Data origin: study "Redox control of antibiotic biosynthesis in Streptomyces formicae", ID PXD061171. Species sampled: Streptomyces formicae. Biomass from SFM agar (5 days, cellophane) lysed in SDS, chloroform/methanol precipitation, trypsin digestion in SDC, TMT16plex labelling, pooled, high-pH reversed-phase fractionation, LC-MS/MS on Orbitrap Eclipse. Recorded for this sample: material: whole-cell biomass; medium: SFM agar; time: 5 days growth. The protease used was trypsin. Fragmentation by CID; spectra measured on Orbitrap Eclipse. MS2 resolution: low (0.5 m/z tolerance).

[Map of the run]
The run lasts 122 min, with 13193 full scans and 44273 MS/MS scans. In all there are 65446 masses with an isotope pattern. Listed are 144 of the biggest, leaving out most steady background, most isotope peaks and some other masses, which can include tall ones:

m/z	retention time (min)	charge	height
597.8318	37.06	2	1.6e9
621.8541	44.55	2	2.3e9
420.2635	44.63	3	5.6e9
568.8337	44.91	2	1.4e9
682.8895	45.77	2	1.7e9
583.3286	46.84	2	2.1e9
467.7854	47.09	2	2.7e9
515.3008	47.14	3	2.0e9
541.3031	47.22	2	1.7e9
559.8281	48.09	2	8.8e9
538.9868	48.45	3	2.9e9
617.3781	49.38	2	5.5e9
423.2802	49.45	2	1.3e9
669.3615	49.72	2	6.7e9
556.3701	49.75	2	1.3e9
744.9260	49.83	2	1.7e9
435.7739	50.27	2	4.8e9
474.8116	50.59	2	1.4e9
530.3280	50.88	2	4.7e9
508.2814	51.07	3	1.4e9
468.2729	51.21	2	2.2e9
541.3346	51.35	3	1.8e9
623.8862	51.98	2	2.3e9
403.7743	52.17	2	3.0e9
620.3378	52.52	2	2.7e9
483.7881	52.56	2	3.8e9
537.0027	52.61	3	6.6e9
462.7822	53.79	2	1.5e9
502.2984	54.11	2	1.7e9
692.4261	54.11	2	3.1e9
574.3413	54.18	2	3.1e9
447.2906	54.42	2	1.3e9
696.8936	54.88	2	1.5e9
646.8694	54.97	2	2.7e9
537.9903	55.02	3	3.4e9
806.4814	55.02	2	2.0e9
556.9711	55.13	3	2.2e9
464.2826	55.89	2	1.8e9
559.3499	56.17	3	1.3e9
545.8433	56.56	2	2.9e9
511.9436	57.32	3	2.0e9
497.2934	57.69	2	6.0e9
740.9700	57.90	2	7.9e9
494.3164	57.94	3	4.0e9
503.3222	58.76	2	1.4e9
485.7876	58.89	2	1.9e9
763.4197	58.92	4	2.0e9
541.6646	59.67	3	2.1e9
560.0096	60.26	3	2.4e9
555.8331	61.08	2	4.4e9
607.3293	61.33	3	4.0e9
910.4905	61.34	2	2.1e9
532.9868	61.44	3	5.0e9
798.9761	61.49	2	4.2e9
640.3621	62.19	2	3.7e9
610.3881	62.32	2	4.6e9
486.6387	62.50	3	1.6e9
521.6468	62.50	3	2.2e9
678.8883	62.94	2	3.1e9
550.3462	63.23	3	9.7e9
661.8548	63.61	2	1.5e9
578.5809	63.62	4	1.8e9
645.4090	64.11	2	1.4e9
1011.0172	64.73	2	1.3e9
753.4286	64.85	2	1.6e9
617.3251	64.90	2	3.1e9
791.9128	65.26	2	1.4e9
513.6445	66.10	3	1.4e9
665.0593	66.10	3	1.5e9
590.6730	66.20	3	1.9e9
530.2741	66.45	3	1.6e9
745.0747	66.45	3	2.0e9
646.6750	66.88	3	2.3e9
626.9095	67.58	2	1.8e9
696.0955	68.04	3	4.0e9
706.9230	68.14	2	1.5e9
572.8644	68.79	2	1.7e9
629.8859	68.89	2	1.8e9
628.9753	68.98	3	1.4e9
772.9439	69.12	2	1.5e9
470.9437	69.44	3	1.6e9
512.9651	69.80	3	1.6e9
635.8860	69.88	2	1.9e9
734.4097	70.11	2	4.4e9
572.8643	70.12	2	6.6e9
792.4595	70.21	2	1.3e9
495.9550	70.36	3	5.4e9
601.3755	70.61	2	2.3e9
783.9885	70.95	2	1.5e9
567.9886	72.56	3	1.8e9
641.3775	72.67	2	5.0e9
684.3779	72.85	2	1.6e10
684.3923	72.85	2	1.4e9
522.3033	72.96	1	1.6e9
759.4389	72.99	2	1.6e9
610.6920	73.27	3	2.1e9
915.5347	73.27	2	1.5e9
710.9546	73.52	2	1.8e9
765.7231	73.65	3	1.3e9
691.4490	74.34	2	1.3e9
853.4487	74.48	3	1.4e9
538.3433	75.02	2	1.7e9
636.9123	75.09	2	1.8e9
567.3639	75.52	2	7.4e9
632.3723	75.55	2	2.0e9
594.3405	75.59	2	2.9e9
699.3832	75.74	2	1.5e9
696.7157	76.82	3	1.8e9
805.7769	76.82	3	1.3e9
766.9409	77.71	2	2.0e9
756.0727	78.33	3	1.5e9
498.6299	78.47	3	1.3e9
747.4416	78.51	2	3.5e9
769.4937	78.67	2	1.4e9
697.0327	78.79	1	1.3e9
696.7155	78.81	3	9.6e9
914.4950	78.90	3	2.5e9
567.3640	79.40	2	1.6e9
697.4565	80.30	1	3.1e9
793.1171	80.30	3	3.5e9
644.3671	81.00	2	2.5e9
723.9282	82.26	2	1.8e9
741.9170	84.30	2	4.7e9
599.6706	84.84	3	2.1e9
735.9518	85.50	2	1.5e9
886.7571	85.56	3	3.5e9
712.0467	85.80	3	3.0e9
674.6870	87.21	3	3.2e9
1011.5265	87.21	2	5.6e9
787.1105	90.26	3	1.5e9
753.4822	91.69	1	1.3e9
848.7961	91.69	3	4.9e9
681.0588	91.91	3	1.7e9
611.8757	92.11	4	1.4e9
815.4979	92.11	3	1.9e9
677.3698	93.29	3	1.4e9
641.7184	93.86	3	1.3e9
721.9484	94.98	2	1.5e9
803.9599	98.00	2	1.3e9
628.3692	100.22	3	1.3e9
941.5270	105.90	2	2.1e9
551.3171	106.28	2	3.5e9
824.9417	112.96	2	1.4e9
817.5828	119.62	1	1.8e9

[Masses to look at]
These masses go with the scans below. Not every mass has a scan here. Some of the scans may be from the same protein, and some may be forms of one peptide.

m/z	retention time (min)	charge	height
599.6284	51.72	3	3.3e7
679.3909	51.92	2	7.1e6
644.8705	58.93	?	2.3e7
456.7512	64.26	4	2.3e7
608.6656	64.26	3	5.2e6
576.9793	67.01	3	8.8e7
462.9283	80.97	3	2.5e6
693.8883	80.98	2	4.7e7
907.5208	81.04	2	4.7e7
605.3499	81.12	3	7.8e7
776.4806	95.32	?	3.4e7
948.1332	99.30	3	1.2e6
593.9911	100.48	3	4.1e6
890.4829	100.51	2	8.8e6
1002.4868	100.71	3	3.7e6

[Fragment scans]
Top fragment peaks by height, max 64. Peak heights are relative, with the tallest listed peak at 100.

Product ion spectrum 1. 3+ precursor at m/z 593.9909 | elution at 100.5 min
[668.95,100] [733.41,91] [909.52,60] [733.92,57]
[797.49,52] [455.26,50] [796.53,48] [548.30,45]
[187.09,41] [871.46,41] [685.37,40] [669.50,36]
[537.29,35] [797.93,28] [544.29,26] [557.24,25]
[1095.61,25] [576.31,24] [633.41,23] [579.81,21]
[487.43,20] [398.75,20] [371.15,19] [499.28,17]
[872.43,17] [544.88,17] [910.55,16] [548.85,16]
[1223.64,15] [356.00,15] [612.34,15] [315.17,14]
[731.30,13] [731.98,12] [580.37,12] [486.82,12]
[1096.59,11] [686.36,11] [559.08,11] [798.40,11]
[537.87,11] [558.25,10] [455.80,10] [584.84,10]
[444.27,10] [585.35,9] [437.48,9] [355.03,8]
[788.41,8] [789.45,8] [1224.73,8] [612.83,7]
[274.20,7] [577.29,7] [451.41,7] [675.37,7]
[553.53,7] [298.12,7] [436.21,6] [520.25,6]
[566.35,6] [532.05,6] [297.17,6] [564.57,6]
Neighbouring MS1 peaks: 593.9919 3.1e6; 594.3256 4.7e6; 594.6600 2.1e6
Top hit: [+304.2071]-GLSAYLWQLEQPA
ID confidence: near certain, 99%
Protein: N-carbamoylputrescine amidase / Omega amidase (Nit2-like protein) (KY5_6701, A0A291QJ17)
Peak labels: 187.09 [y2], 297.17 [y3-H2O], 298.12 [y3-NH3], 315.17 [y3], 398.75 [b5++], 444.27 [y4], 455.26 [b6++], 544.29 [b3-H2O], 548.30 [b7++], 557.24 [y5], 558.25 [y5 M+1], 612.34 [b8++], 633.41 [b4], 668.95 [b9++], 685.37 [y6], 686.36 [y6 M+1], 733.41 [b10++], 788.41 [b11-H2O++], 796.53 [b5], 797.49 [b11++], 871.46 [y7], 872.43 [y7 M+1], 909.52 [b6], 910.55 [b6 M+1], 1095.61 [b7], 1096.59 [b7 M+1], 1223.64 [b8], 1224.73 [b8 M+1]

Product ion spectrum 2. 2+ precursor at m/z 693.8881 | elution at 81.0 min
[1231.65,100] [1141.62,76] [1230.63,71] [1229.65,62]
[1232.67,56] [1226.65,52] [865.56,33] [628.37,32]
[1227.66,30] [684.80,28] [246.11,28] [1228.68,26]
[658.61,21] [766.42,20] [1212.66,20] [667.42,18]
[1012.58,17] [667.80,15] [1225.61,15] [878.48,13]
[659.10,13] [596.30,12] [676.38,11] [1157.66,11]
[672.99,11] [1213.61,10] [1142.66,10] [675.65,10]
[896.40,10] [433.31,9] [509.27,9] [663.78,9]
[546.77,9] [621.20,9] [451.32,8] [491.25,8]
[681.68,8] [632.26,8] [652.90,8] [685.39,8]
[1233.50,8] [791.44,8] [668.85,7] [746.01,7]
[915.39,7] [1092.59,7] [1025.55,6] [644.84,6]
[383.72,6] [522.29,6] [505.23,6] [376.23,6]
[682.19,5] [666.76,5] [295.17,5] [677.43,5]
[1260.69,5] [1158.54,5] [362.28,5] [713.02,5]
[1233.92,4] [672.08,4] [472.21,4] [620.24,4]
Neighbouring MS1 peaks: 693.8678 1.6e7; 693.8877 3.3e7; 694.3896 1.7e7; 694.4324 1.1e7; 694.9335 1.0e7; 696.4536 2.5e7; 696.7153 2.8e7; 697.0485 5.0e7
Top hit: [+304.2071]-GFSVAVFEAR
ID confidence: near certain, 99%
Protein: Phytoene dehydrogenase-related proteins (KY5_6765, A0A291QK05)
Peak labels: 246.11 [y2], 362.28 [b1], 491.25 [b2-H2O], 505.23 [y4-NH3], 509.27 [b2], 522.29 [y4], 596.30 [b3], 621.20 [y5], 667.42 [a4], 684.80 [parent-H2O++], 766.42 [b5], 791.44 [y7], 865.56 [b6], 878.48 [y8], 1012.58 [b7], 1025.55 [y9], 1141.62 [b8], 1142.66 [b8 M+1], 1212.66 [b9], 1213.61 [b9 M+1]

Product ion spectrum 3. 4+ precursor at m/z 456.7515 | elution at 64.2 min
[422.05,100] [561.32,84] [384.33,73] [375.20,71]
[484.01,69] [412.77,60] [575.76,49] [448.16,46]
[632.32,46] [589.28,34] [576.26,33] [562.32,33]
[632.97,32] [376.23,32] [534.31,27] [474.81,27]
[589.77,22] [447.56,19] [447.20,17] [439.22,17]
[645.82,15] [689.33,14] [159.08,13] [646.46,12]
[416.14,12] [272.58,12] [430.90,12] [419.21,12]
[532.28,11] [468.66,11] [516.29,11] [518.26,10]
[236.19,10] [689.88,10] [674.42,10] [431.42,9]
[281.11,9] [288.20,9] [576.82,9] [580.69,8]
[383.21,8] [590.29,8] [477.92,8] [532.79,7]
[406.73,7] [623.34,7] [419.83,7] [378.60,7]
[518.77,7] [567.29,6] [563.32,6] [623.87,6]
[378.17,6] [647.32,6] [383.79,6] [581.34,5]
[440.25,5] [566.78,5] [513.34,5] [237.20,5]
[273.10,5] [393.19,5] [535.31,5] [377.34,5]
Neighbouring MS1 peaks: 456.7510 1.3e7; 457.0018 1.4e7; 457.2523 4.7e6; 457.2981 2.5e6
Top hit: [+304.2071]-AASLNHHDLWSLR
ID confidence: near certain, 99%
Protein: Putative dehydrogenase (KY5_5404, A0A291QFN7)
Peak labels: 159.08 [imm W], 281.11 [y4++], 288.20 [y2], 375.20 [y3], 384.33 [b8+++], 419.21 [a2], 422.05 [b9+++], 447.20 [b2], 484.01 [b10+++ or y12+++], 516.29 [b3-H2O], 518.26 [b7++], 532.28 [y8++], 534.31 [b3], 535.31 [b3 M+1], 561.32 [y4], 562.32 [y4 M+1], 575.76 [b8++], 589.28 [y9++], 632.32 [b9++], 645.82 [y10++], 674.42 [y5], 689.33 [y11++]

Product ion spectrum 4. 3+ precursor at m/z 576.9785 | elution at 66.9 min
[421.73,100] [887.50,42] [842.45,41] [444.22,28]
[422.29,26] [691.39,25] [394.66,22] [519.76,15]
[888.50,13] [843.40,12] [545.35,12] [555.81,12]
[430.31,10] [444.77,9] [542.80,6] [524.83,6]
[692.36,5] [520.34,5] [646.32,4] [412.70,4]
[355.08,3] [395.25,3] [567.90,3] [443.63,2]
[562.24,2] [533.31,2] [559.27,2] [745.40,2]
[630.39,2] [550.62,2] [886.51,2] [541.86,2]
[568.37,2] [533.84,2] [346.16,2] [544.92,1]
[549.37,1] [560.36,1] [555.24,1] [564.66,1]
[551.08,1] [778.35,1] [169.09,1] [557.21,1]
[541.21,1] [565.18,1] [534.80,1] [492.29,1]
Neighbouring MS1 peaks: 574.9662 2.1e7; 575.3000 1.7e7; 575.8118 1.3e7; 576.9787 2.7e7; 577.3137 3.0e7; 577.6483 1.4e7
Top hit: [+304.2071]-WAEPVPDGPTVTR
ID confidence: very likely, 90%
Protein: N-carbamoylputrescine amidase / Omega amidase (Nit2-like protein) (KY5_6701, A0A291QJ17)
Peak labels: 394.66 [b4++], 412.70 [y8-H2O++], 421.73 [y8++], 444.22 [b5++], 519.76 [y10++], 545.35 [b2-NH3], 562.24 [b2], 630.39 [y6], 691.39 [b3], 692.36 [b3 M+1], 745.40 [y7], 842.45 [y8], 843.40 [y8 M+1], 887.50 [b5], 888.50 [b5 M+1]

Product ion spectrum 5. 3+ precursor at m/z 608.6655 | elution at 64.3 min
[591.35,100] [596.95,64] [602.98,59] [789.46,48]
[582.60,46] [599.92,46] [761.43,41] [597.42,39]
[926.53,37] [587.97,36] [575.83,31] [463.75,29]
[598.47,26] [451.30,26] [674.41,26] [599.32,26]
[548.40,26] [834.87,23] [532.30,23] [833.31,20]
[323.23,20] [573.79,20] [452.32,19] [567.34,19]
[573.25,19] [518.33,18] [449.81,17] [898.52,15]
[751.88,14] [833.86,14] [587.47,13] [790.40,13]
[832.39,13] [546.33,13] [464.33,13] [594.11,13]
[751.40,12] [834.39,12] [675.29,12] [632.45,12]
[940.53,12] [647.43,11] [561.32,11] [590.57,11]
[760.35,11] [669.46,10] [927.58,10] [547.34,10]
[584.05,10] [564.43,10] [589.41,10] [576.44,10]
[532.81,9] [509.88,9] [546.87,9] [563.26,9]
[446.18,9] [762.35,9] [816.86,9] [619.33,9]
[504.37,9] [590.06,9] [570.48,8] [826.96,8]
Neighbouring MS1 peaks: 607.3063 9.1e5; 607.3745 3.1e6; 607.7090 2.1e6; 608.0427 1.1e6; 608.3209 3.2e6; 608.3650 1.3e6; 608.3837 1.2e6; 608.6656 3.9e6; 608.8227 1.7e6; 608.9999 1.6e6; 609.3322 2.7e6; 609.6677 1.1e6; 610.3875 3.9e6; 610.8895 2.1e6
Same neutral mass as scan 3, in a different charge state and at about the same time. Recurring here: that scan's b7++, b8++, b9++, y4, y5, y8++ and y9++.
Top hit: [+304.2071]-AASLNHHDLWSLR
ID confidence: near certain, 99%
Protein: Putative dehydrogenase (KY5_5404, A0A291QFN7)
Peak labels: 449.81 [b6++], 463.75 [y7++], 518.33 [b7++], 532.30 [y8++], 561.32 [y4], 575.83 [b8++], 589.41 [y9++], 602.98 [parent-H2O+++], 632.45 [b9++], 647.43 [b4], 674.41 [y5], 675.29 [y5 M+1], 761.43 [b5], 762.35 [b5 M+1], 789.46 [y6], 790.40 [y6 M+1], 898.52 [b6], 926.53 [y7], 927.58 [y7 M+1]

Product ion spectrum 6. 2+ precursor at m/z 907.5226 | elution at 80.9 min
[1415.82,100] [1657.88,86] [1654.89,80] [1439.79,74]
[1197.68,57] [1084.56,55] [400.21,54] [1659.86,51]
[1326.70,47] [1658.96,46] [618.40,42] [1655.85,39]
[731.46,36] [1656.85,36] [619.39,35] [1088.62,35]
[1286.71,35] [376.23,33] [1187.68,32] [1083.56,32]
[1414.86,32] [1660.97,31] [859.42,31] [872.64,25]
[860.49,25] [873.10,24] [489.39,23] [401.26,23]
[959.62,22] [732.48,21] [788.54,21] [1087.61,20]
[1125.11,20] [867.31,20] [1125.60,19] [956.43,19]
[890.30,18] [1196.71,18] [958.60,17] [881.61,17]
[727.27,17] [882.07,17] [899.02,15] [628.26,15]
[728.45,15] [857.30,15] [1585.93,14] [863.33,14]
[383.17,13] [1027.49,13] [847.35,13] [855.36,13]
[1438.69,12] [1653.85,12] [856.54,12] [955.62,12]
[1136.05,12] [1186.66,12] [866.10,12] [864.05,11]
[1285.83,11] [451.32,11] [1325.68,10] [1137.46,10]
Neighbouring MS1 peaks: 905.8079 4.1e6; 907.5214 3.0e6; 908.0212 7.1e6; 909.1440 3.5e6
Top hit: [+304.2071]-ALELGAVEVVEPGAR
ID confidence: near certain, 99%
Protein: Putative dehydrogenase (KY5_5404, A0A291QFN7)
Peak labels: 376.23 [b1], 383.17 [y4-NH3], 400.21 [y4], 489.39 [b2], 618.40 [b3], 628.26 [y6], 727.27 [y7], 731.46 [b4], 732.48 [b4 M+1], 788.54 [b5], 859.42 [b6], 955.62 [y9], 958.60 [b7], 1083.56 [y11], 1087.61 [b8], 1186.66 [b9], 1196.71 [y12], 1285.83 [b10], 1325.68 [y13], 1414.86 [b11], 1438.69 [y14]

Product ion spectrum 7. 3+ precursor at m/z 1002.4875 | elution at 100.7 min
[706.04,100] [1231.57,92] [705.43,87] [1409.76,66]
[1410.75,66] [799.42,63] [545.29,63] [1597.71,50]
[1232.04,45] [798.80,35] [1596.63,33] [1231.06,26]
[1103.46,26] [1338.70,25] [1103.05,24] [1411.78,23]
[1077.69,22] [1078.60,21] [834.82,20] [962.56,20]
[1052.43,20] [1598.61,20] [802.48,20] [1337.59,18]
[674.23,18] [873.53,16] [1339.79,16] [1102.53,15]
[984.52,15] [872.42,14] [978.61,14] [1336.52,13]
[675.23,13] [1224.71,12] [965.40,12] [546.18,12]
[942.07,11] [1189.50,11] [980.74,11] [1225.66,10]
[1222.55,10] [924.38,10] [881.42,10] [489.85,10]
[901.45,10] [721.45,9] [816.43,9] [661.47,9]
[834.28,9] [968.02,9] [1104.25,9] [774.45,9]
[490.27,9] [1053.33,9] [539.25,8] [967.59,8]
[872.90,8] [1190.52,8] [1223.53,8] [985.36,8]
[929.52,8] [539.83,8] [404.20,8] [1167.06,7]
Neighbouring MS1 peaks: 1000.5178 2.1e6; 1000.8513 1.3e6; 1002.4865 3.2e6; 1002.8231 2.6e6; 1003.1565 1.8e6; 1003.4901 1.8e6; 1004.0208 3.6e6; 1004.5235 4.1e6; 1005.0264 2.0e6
Top hit: [+304.2071]-VIGFQEVFNAPYFC[+57.0215]QVQEPEHY
ID confidence: near certain, 99%
Protein: N-carbamoylputrescine amidase / Omega amidase (Nit2-like protein) (KY5_6701, A0A291QJ17)
Peak labels: 404.20 [b1], 545.29 [y4], 546.18 [y4 M+1], 674.23 [y5], 705.43 [b10++], 721.45 [b4], 798.80 [y12++], 834.82 [y13++], 901.45 [y7], 965.40 [y15++], 978.61 [b6], 1077.69 [b7], 1103.05 [b16++], 1167.06 [b17++], 1189.50 [y9], 1190.52 [y9 M+1], 1224.71 [b8], 1225.66 [b8 M+1], 1231.57 [b18++], 1336.52 [y10], 1338.70 [b9], 1339.79 [b9 M+1], 1409.76 [b10], 1410.75 [b10 M+1], 1596.63 [y12]

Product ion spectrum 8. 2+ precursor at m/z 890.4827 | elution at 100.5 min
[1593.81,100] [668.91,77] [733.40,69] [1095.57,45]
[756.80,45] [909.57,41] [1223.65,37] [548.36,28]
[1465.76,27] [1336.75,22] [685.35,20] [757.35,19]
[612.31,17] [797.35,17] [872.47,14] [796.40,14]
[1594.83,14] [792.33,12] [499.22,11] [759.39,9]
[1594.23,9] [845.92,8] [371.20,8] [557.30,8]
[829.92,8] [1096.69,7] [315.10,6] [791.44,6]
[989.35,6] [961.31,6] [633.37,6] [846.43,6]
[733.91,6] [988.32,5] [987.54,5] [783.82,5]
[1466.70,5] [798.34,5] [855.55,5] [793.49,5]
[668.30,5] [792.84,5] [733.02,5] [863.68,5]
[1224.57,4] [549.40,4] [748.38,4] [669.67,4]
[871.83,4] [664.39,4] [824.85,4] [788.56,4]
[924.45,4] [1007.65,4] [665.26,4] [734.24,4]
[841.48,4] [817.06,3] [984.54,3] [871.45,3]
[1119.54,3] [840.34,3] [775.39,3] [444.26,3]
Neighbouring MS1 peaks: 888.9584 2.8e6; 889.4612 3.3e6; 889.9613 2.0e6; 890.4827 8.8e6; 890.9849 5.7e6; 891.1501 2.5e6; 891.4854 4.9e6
The same neutral mass as scan 1, at another charge and at about the same time. Shared peaks include scan 1's b6, b7, b8, y3, y4, y5, y6 and y7.
Top hit: [+304.2071]-GLSAYLWQLEQPA
ID confidence: near certain, 99%
Protein: N-carbamoylputrescine amidase / Omega amidase (Nit2-like protein) (KY5_6701, A0A291QJ17)
Peak labels: 315.10 [y3], 444.26 [y4], 557.30 [y5], 633.37 [b4], 668.30 [y6-NH3], 685.35 [y6], 796.40 [b5], 871.45 [y7], 909.57 [b6], 984.54 [y8], 1095.57 [b7], 1096.69 [b7 M+1], 1223.65 [b8], 1224.57 [b8 M+1], 1336.75 [b9], 1465.76 [b10], 1466.70 [b10 M+1], 1593.81 [b11]

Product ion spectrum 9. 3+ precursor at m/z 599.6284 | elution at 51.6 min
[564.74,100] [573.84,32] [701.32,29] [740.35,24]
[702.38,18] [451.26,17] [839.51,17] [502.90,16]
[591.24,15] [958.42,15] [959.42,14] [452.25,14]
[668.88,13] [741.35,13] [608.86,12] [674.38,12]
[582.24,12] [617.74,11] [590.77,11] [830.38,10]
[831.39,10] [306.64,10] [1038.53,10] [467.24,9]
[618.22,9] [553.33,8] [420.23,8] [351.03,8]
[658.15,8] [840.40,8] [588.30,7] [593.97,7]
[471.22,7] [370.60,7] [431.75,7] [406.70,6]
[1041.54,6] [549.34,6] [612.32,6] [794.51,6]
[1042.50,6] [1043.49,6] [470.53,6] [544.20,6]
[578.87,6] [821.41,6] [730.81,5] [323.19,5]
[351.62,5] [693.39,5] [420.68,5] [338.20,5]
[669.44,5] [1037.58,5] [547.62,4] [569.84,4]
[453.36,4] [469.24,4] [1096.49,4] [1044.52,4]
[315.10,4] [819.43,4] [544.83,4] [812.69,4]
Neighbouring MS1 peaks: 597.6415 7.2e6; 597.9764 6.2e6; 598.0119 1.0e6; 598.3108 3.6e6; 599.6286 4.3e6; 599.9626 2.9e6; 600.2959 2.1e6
Top hit: [+304.2071]-FC[+57.0215]QVQEPEHYR
ID confidence: near certain, 99%
Protein: N-carbamoylputrescine amidase / Omega amidase (Nit2-like protein) (KY5_6701, A0A291QJ17)
Peak labels: 306.64 [b2++], 338.20 [y2], 588.30 [b7-H2O++], 612.32 [b2], 701.32 [y5], 740.35 [b3], 741.35 [b3 M+1], 821.41 [b4-H2O], 830.38 [y6], 839.51 [b4], 840.40 [b4 M+1], 958.42 [y7], 1096.49 [b6]

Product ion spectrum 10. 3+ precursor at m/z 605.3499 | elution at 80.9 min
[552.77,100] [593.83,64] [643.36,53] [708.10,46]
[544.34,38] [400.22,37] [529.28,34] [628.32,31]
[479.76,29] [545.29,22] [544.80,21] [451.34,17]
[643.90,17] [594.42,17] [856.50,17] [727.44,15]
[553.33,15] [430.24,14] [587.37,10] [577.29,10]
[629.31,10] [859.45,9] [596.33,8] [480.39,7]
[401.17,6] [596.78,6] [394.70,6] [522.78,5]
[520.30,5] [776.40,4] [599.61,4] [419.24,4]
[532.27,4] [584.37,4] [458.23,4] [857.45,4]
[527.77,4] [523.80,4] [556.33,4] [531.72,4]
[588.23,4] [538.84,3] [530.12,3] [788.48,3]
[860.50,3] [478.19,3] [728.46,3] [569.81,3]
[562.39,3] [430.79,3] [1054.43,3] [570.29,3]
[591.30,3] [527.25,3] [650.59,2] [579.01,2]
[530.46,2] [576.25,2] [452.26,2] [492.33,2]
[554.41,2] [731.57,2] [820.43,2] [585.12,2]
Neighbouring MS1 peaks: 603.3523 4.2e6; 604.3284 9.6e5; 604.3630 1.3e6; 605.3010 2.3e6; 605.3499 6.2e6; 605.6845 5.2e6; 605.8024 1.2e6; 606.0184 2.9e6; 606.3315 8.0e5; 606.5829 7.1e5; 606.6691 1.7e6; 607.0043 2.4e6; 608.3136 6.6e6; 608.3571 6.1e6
Same neutral mass as scan 6, in a different charge state and at about the same time. Recurring here: scan 6's b4, b5, b6, y4, y6 and y7.
Top hit: [+304.2071]-ALELGAVEVVEPGAR
ID confidence: near certain, 99%
Protein: Putative dehydrogenase (KY5_5404, A0A291QFN7)
Peak labels: 400.22 [y4], 401.17 [y4 M+1], 430.24 [b6++], 479.76 [b7++], 529.28 [y5], 530.12 [y5 M+1], 544.34 [b8++], 593.83 [b9++], 628.32 [y6], 629.31 [y6 M+1], 643.36 [b10++], 708.10 [b11++], 727.44 [y7], 728.46 [y7 M+1], 731.57 [b4], 788.48 [b5], 820.43 [b14++], 856.50 [y8], 857.45 [y8 M+1], 859.45 [b6], 860.50 [b6 M+1]

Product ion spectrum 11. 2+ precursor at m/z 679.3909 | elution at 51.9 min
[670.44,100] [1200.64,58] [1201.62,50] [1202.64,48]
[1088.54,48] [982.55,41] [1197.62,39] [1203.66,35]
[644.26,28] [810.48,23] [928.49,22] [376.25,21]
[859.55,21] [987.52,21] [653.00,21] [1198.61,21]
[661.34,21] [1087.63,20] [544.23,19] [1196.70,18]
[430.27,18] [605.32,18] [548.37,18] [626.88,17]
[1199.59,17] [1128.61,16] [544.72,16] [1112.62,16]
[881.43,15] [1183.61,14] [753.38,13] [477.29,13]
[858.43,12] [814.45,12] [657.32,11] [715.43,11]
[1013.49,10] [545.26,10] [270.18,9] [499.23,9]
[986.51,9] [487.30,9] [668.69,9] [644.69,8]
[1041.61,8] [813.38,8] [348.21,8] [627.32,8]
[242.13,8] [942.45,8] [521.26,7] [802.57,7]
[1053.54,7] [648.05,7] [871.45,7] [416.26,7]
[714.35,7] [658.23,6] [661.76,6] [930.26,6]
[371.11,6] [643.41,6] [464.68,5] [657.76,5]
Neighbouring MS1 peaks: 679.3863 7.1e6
Top hit: [+304.2071]-ATAGPPELAAR
ID confidence: near certain, 99%
Protein: Phytoene dehydrogenase-related proteins (KY5_6765, A0A291QK05)
Peak labels: 348.21 [a1], 376.25 [b1], 430.27 [y4], 477.29 [b2], 548.37 [b3], 605.32 [b4], 670.44 [parent-H2O++], 753.38 [y7], 810.48 [y8], 881.43 [y9], 928.49 [b7], 982.55 [y10], 1041.61 [b8], 1112.62 [b9], 1183.61 [b10]

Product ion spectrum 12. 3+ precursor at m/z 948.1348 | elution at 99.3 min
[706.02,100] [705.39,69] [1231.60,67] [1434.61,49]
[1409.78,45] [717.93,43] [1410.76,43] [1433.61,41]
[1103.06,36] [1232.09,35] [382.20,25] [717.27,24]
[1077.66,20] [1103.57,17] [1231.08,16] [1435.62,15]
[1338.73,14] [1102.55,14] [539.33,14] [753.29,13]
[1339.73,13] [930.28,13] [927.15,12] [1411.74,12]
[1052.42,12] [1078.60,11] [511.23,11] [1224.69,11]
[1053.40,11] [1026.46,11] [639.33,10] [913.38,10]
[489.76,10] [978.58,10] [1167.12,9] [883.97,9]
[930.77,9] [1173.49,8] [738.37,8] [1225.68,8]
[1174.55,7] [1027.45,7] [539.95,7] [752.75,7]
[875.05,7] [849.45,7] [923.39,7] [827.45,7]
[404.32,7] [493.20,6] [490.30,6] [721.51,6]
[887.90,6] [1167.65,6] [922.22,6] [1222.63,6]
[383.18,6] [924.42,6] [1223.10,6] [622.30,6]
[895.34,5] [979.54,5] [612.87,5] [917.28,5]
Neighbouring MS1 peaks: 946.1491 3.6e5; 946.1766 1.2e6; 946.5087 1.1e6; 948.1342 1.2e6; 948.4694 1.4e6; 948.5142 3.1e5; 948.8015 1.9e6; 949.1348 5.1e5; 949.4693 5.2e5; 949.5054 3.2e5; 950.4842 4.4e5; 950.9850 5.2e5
Against scan 7, the neutral mass is about 163.06 Da lighter. Shared peaks include that scan's b6, b7, b8, b9, b10, b10++, b16++ and b18++. Shifted by that mass: that scan's y4 to 382.20 (y3 here), y5 to 511.23 (y4 here), y7 to 738.37 (y6 here), y9 to 1026.46 (y8 here), y10 to 1173.49 (y9 here).
Top hit: [+304.2071]-VIGFQEVFNAPYFC[+57.0215]QVQEPEH
ID confidence: near certain, 99%
Protein: N-carbamoylputrescine amidase / Omega amidase (Nit2-like protein) (KY5_6701, A0A291QJ17)
Peak labels: 382.20 [y3], 383.18 [y3 M+1], 404.32 [b1], 489.76 [b6++], 493.20 [y4-H2O], 511.23 [y4], 539.33 [b7++], 612.87 [b8++], 622.30 [y5-NH3], 639.33 [y5], 705.39 [b10++], 717.27 [y11++], 721.51 [b4], 738.37 [y6], 753.29 [y12++], 978.58 [b6], 979.54 [b6 M+1], 1026.46 [y8], 1027.45 [y8 M+1], 1077.66 [b7], 1078.60 [b7 M+1], 1103.06 [b16++], 1173.49 [y9], 1174.55 [y9 M+1], 1224.69 [b8], 1225.68 [b8 M+1], 1231.60 [b18++], 1338.73 [b9], 1339.73 [b9 M+1], 1409.78 [b10], 1410.76 [b10 M+1], 1433.61 [y11]

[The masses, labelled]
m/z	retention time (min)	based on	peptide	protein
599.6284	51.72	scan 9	[+304.2071]-FC[+57.0215]QVQEPEHYR	N-carbamoylputrescine amidase / Omega amidase (Nit2-like protein) (A0A291QJ17)
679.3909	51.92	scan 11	[+304.2071]-ATAGPPELAAR	Phytoene dehydrogenase-related proteins (A0A291QK05)
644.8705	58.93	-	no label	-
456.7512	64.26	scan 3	[+304.2071]-AASLNHHDLWSLR	Putative dehydrogenase (A0A291QFN7)
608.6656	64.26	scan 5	[+304.2071]-AASLNHHDLWSLR	Putative dehydrogenase (A0A291QFN7)
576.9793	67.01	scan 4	[+304.2071]-WAEPVPDGPTVTR	N-carbamoylputrescine amidase / Omega amidase (Nit2-like protein) (A0A291QJ17)
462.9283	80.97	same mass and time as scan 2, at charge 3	[+304.2071]-GFSVAVFEAR	Phytoene dehydrogenase-related proteins (A0A291QK05)
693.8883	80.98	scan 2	[+304.2071]-GFSVAVFEAR	Phytoene dehydrogenase-related proteins (A0A291QK05)
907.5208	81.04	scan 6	[+304.2071]-ALELGAVEVVEPGAR	Putative dehydrogenase (A0A291QFN7)
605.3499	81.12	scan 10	[+304.2071]-ALELGAVEVVEPGAR	Putative dehydrogenase (A0A291QFN7)
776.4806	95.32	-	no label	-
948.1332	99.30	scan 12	[+304.2071]-VIGFQEVFNAPYFC[+57.0215]QVQEPEH	N-carbamoylputrescine amidase / Omega amidase (Nit2-like protein) (A0A291QJ17)
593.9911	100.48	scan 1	[+304.2071]-GLSAYLWQLEQPA	N-carbamoylputrescine amidase / Omega amidase (Nit2-like protein) (A0A291QJ17)
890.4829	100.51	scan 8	[+304.2071]-GLSAYLWQLEQPA	N-carbamoylputrescine amidase / Omega amidase (Nit2-like protein) (A0A291QJ17)
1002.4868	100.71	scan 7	[+304.2071]-VIGFQEVFNAPYFC[+57.0215]QVQEPEHY	N-carbamoylputrescine amidase / Omega amidase (Nit2-like protein) (A0A291QJ17)

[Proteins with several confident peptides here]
- Scans 1, 4, 7, 8, 9 and 12: 5 peptides of N-carbamoylputrescine amidase / Omega amidase (Nit2-like protein) (KY5_6701, A0A291QJ17). These scans cover residues 39-74 and 184-196 of its 280 residues.
- Scans 2 and 11: 2 peptides of Phytoene dehydrogenase-related proteins (KY5_6765, A0A291QK05). These scans cover residues 27-36 and 393-403 of its 472 residues.
- Scans 3, 5, 6 and 10: 2 peptides of Putative dehydrogenase (KY5_5404, A0A291QFN7). These scans cover residues 39-51 and 194-208 of its 320 residues.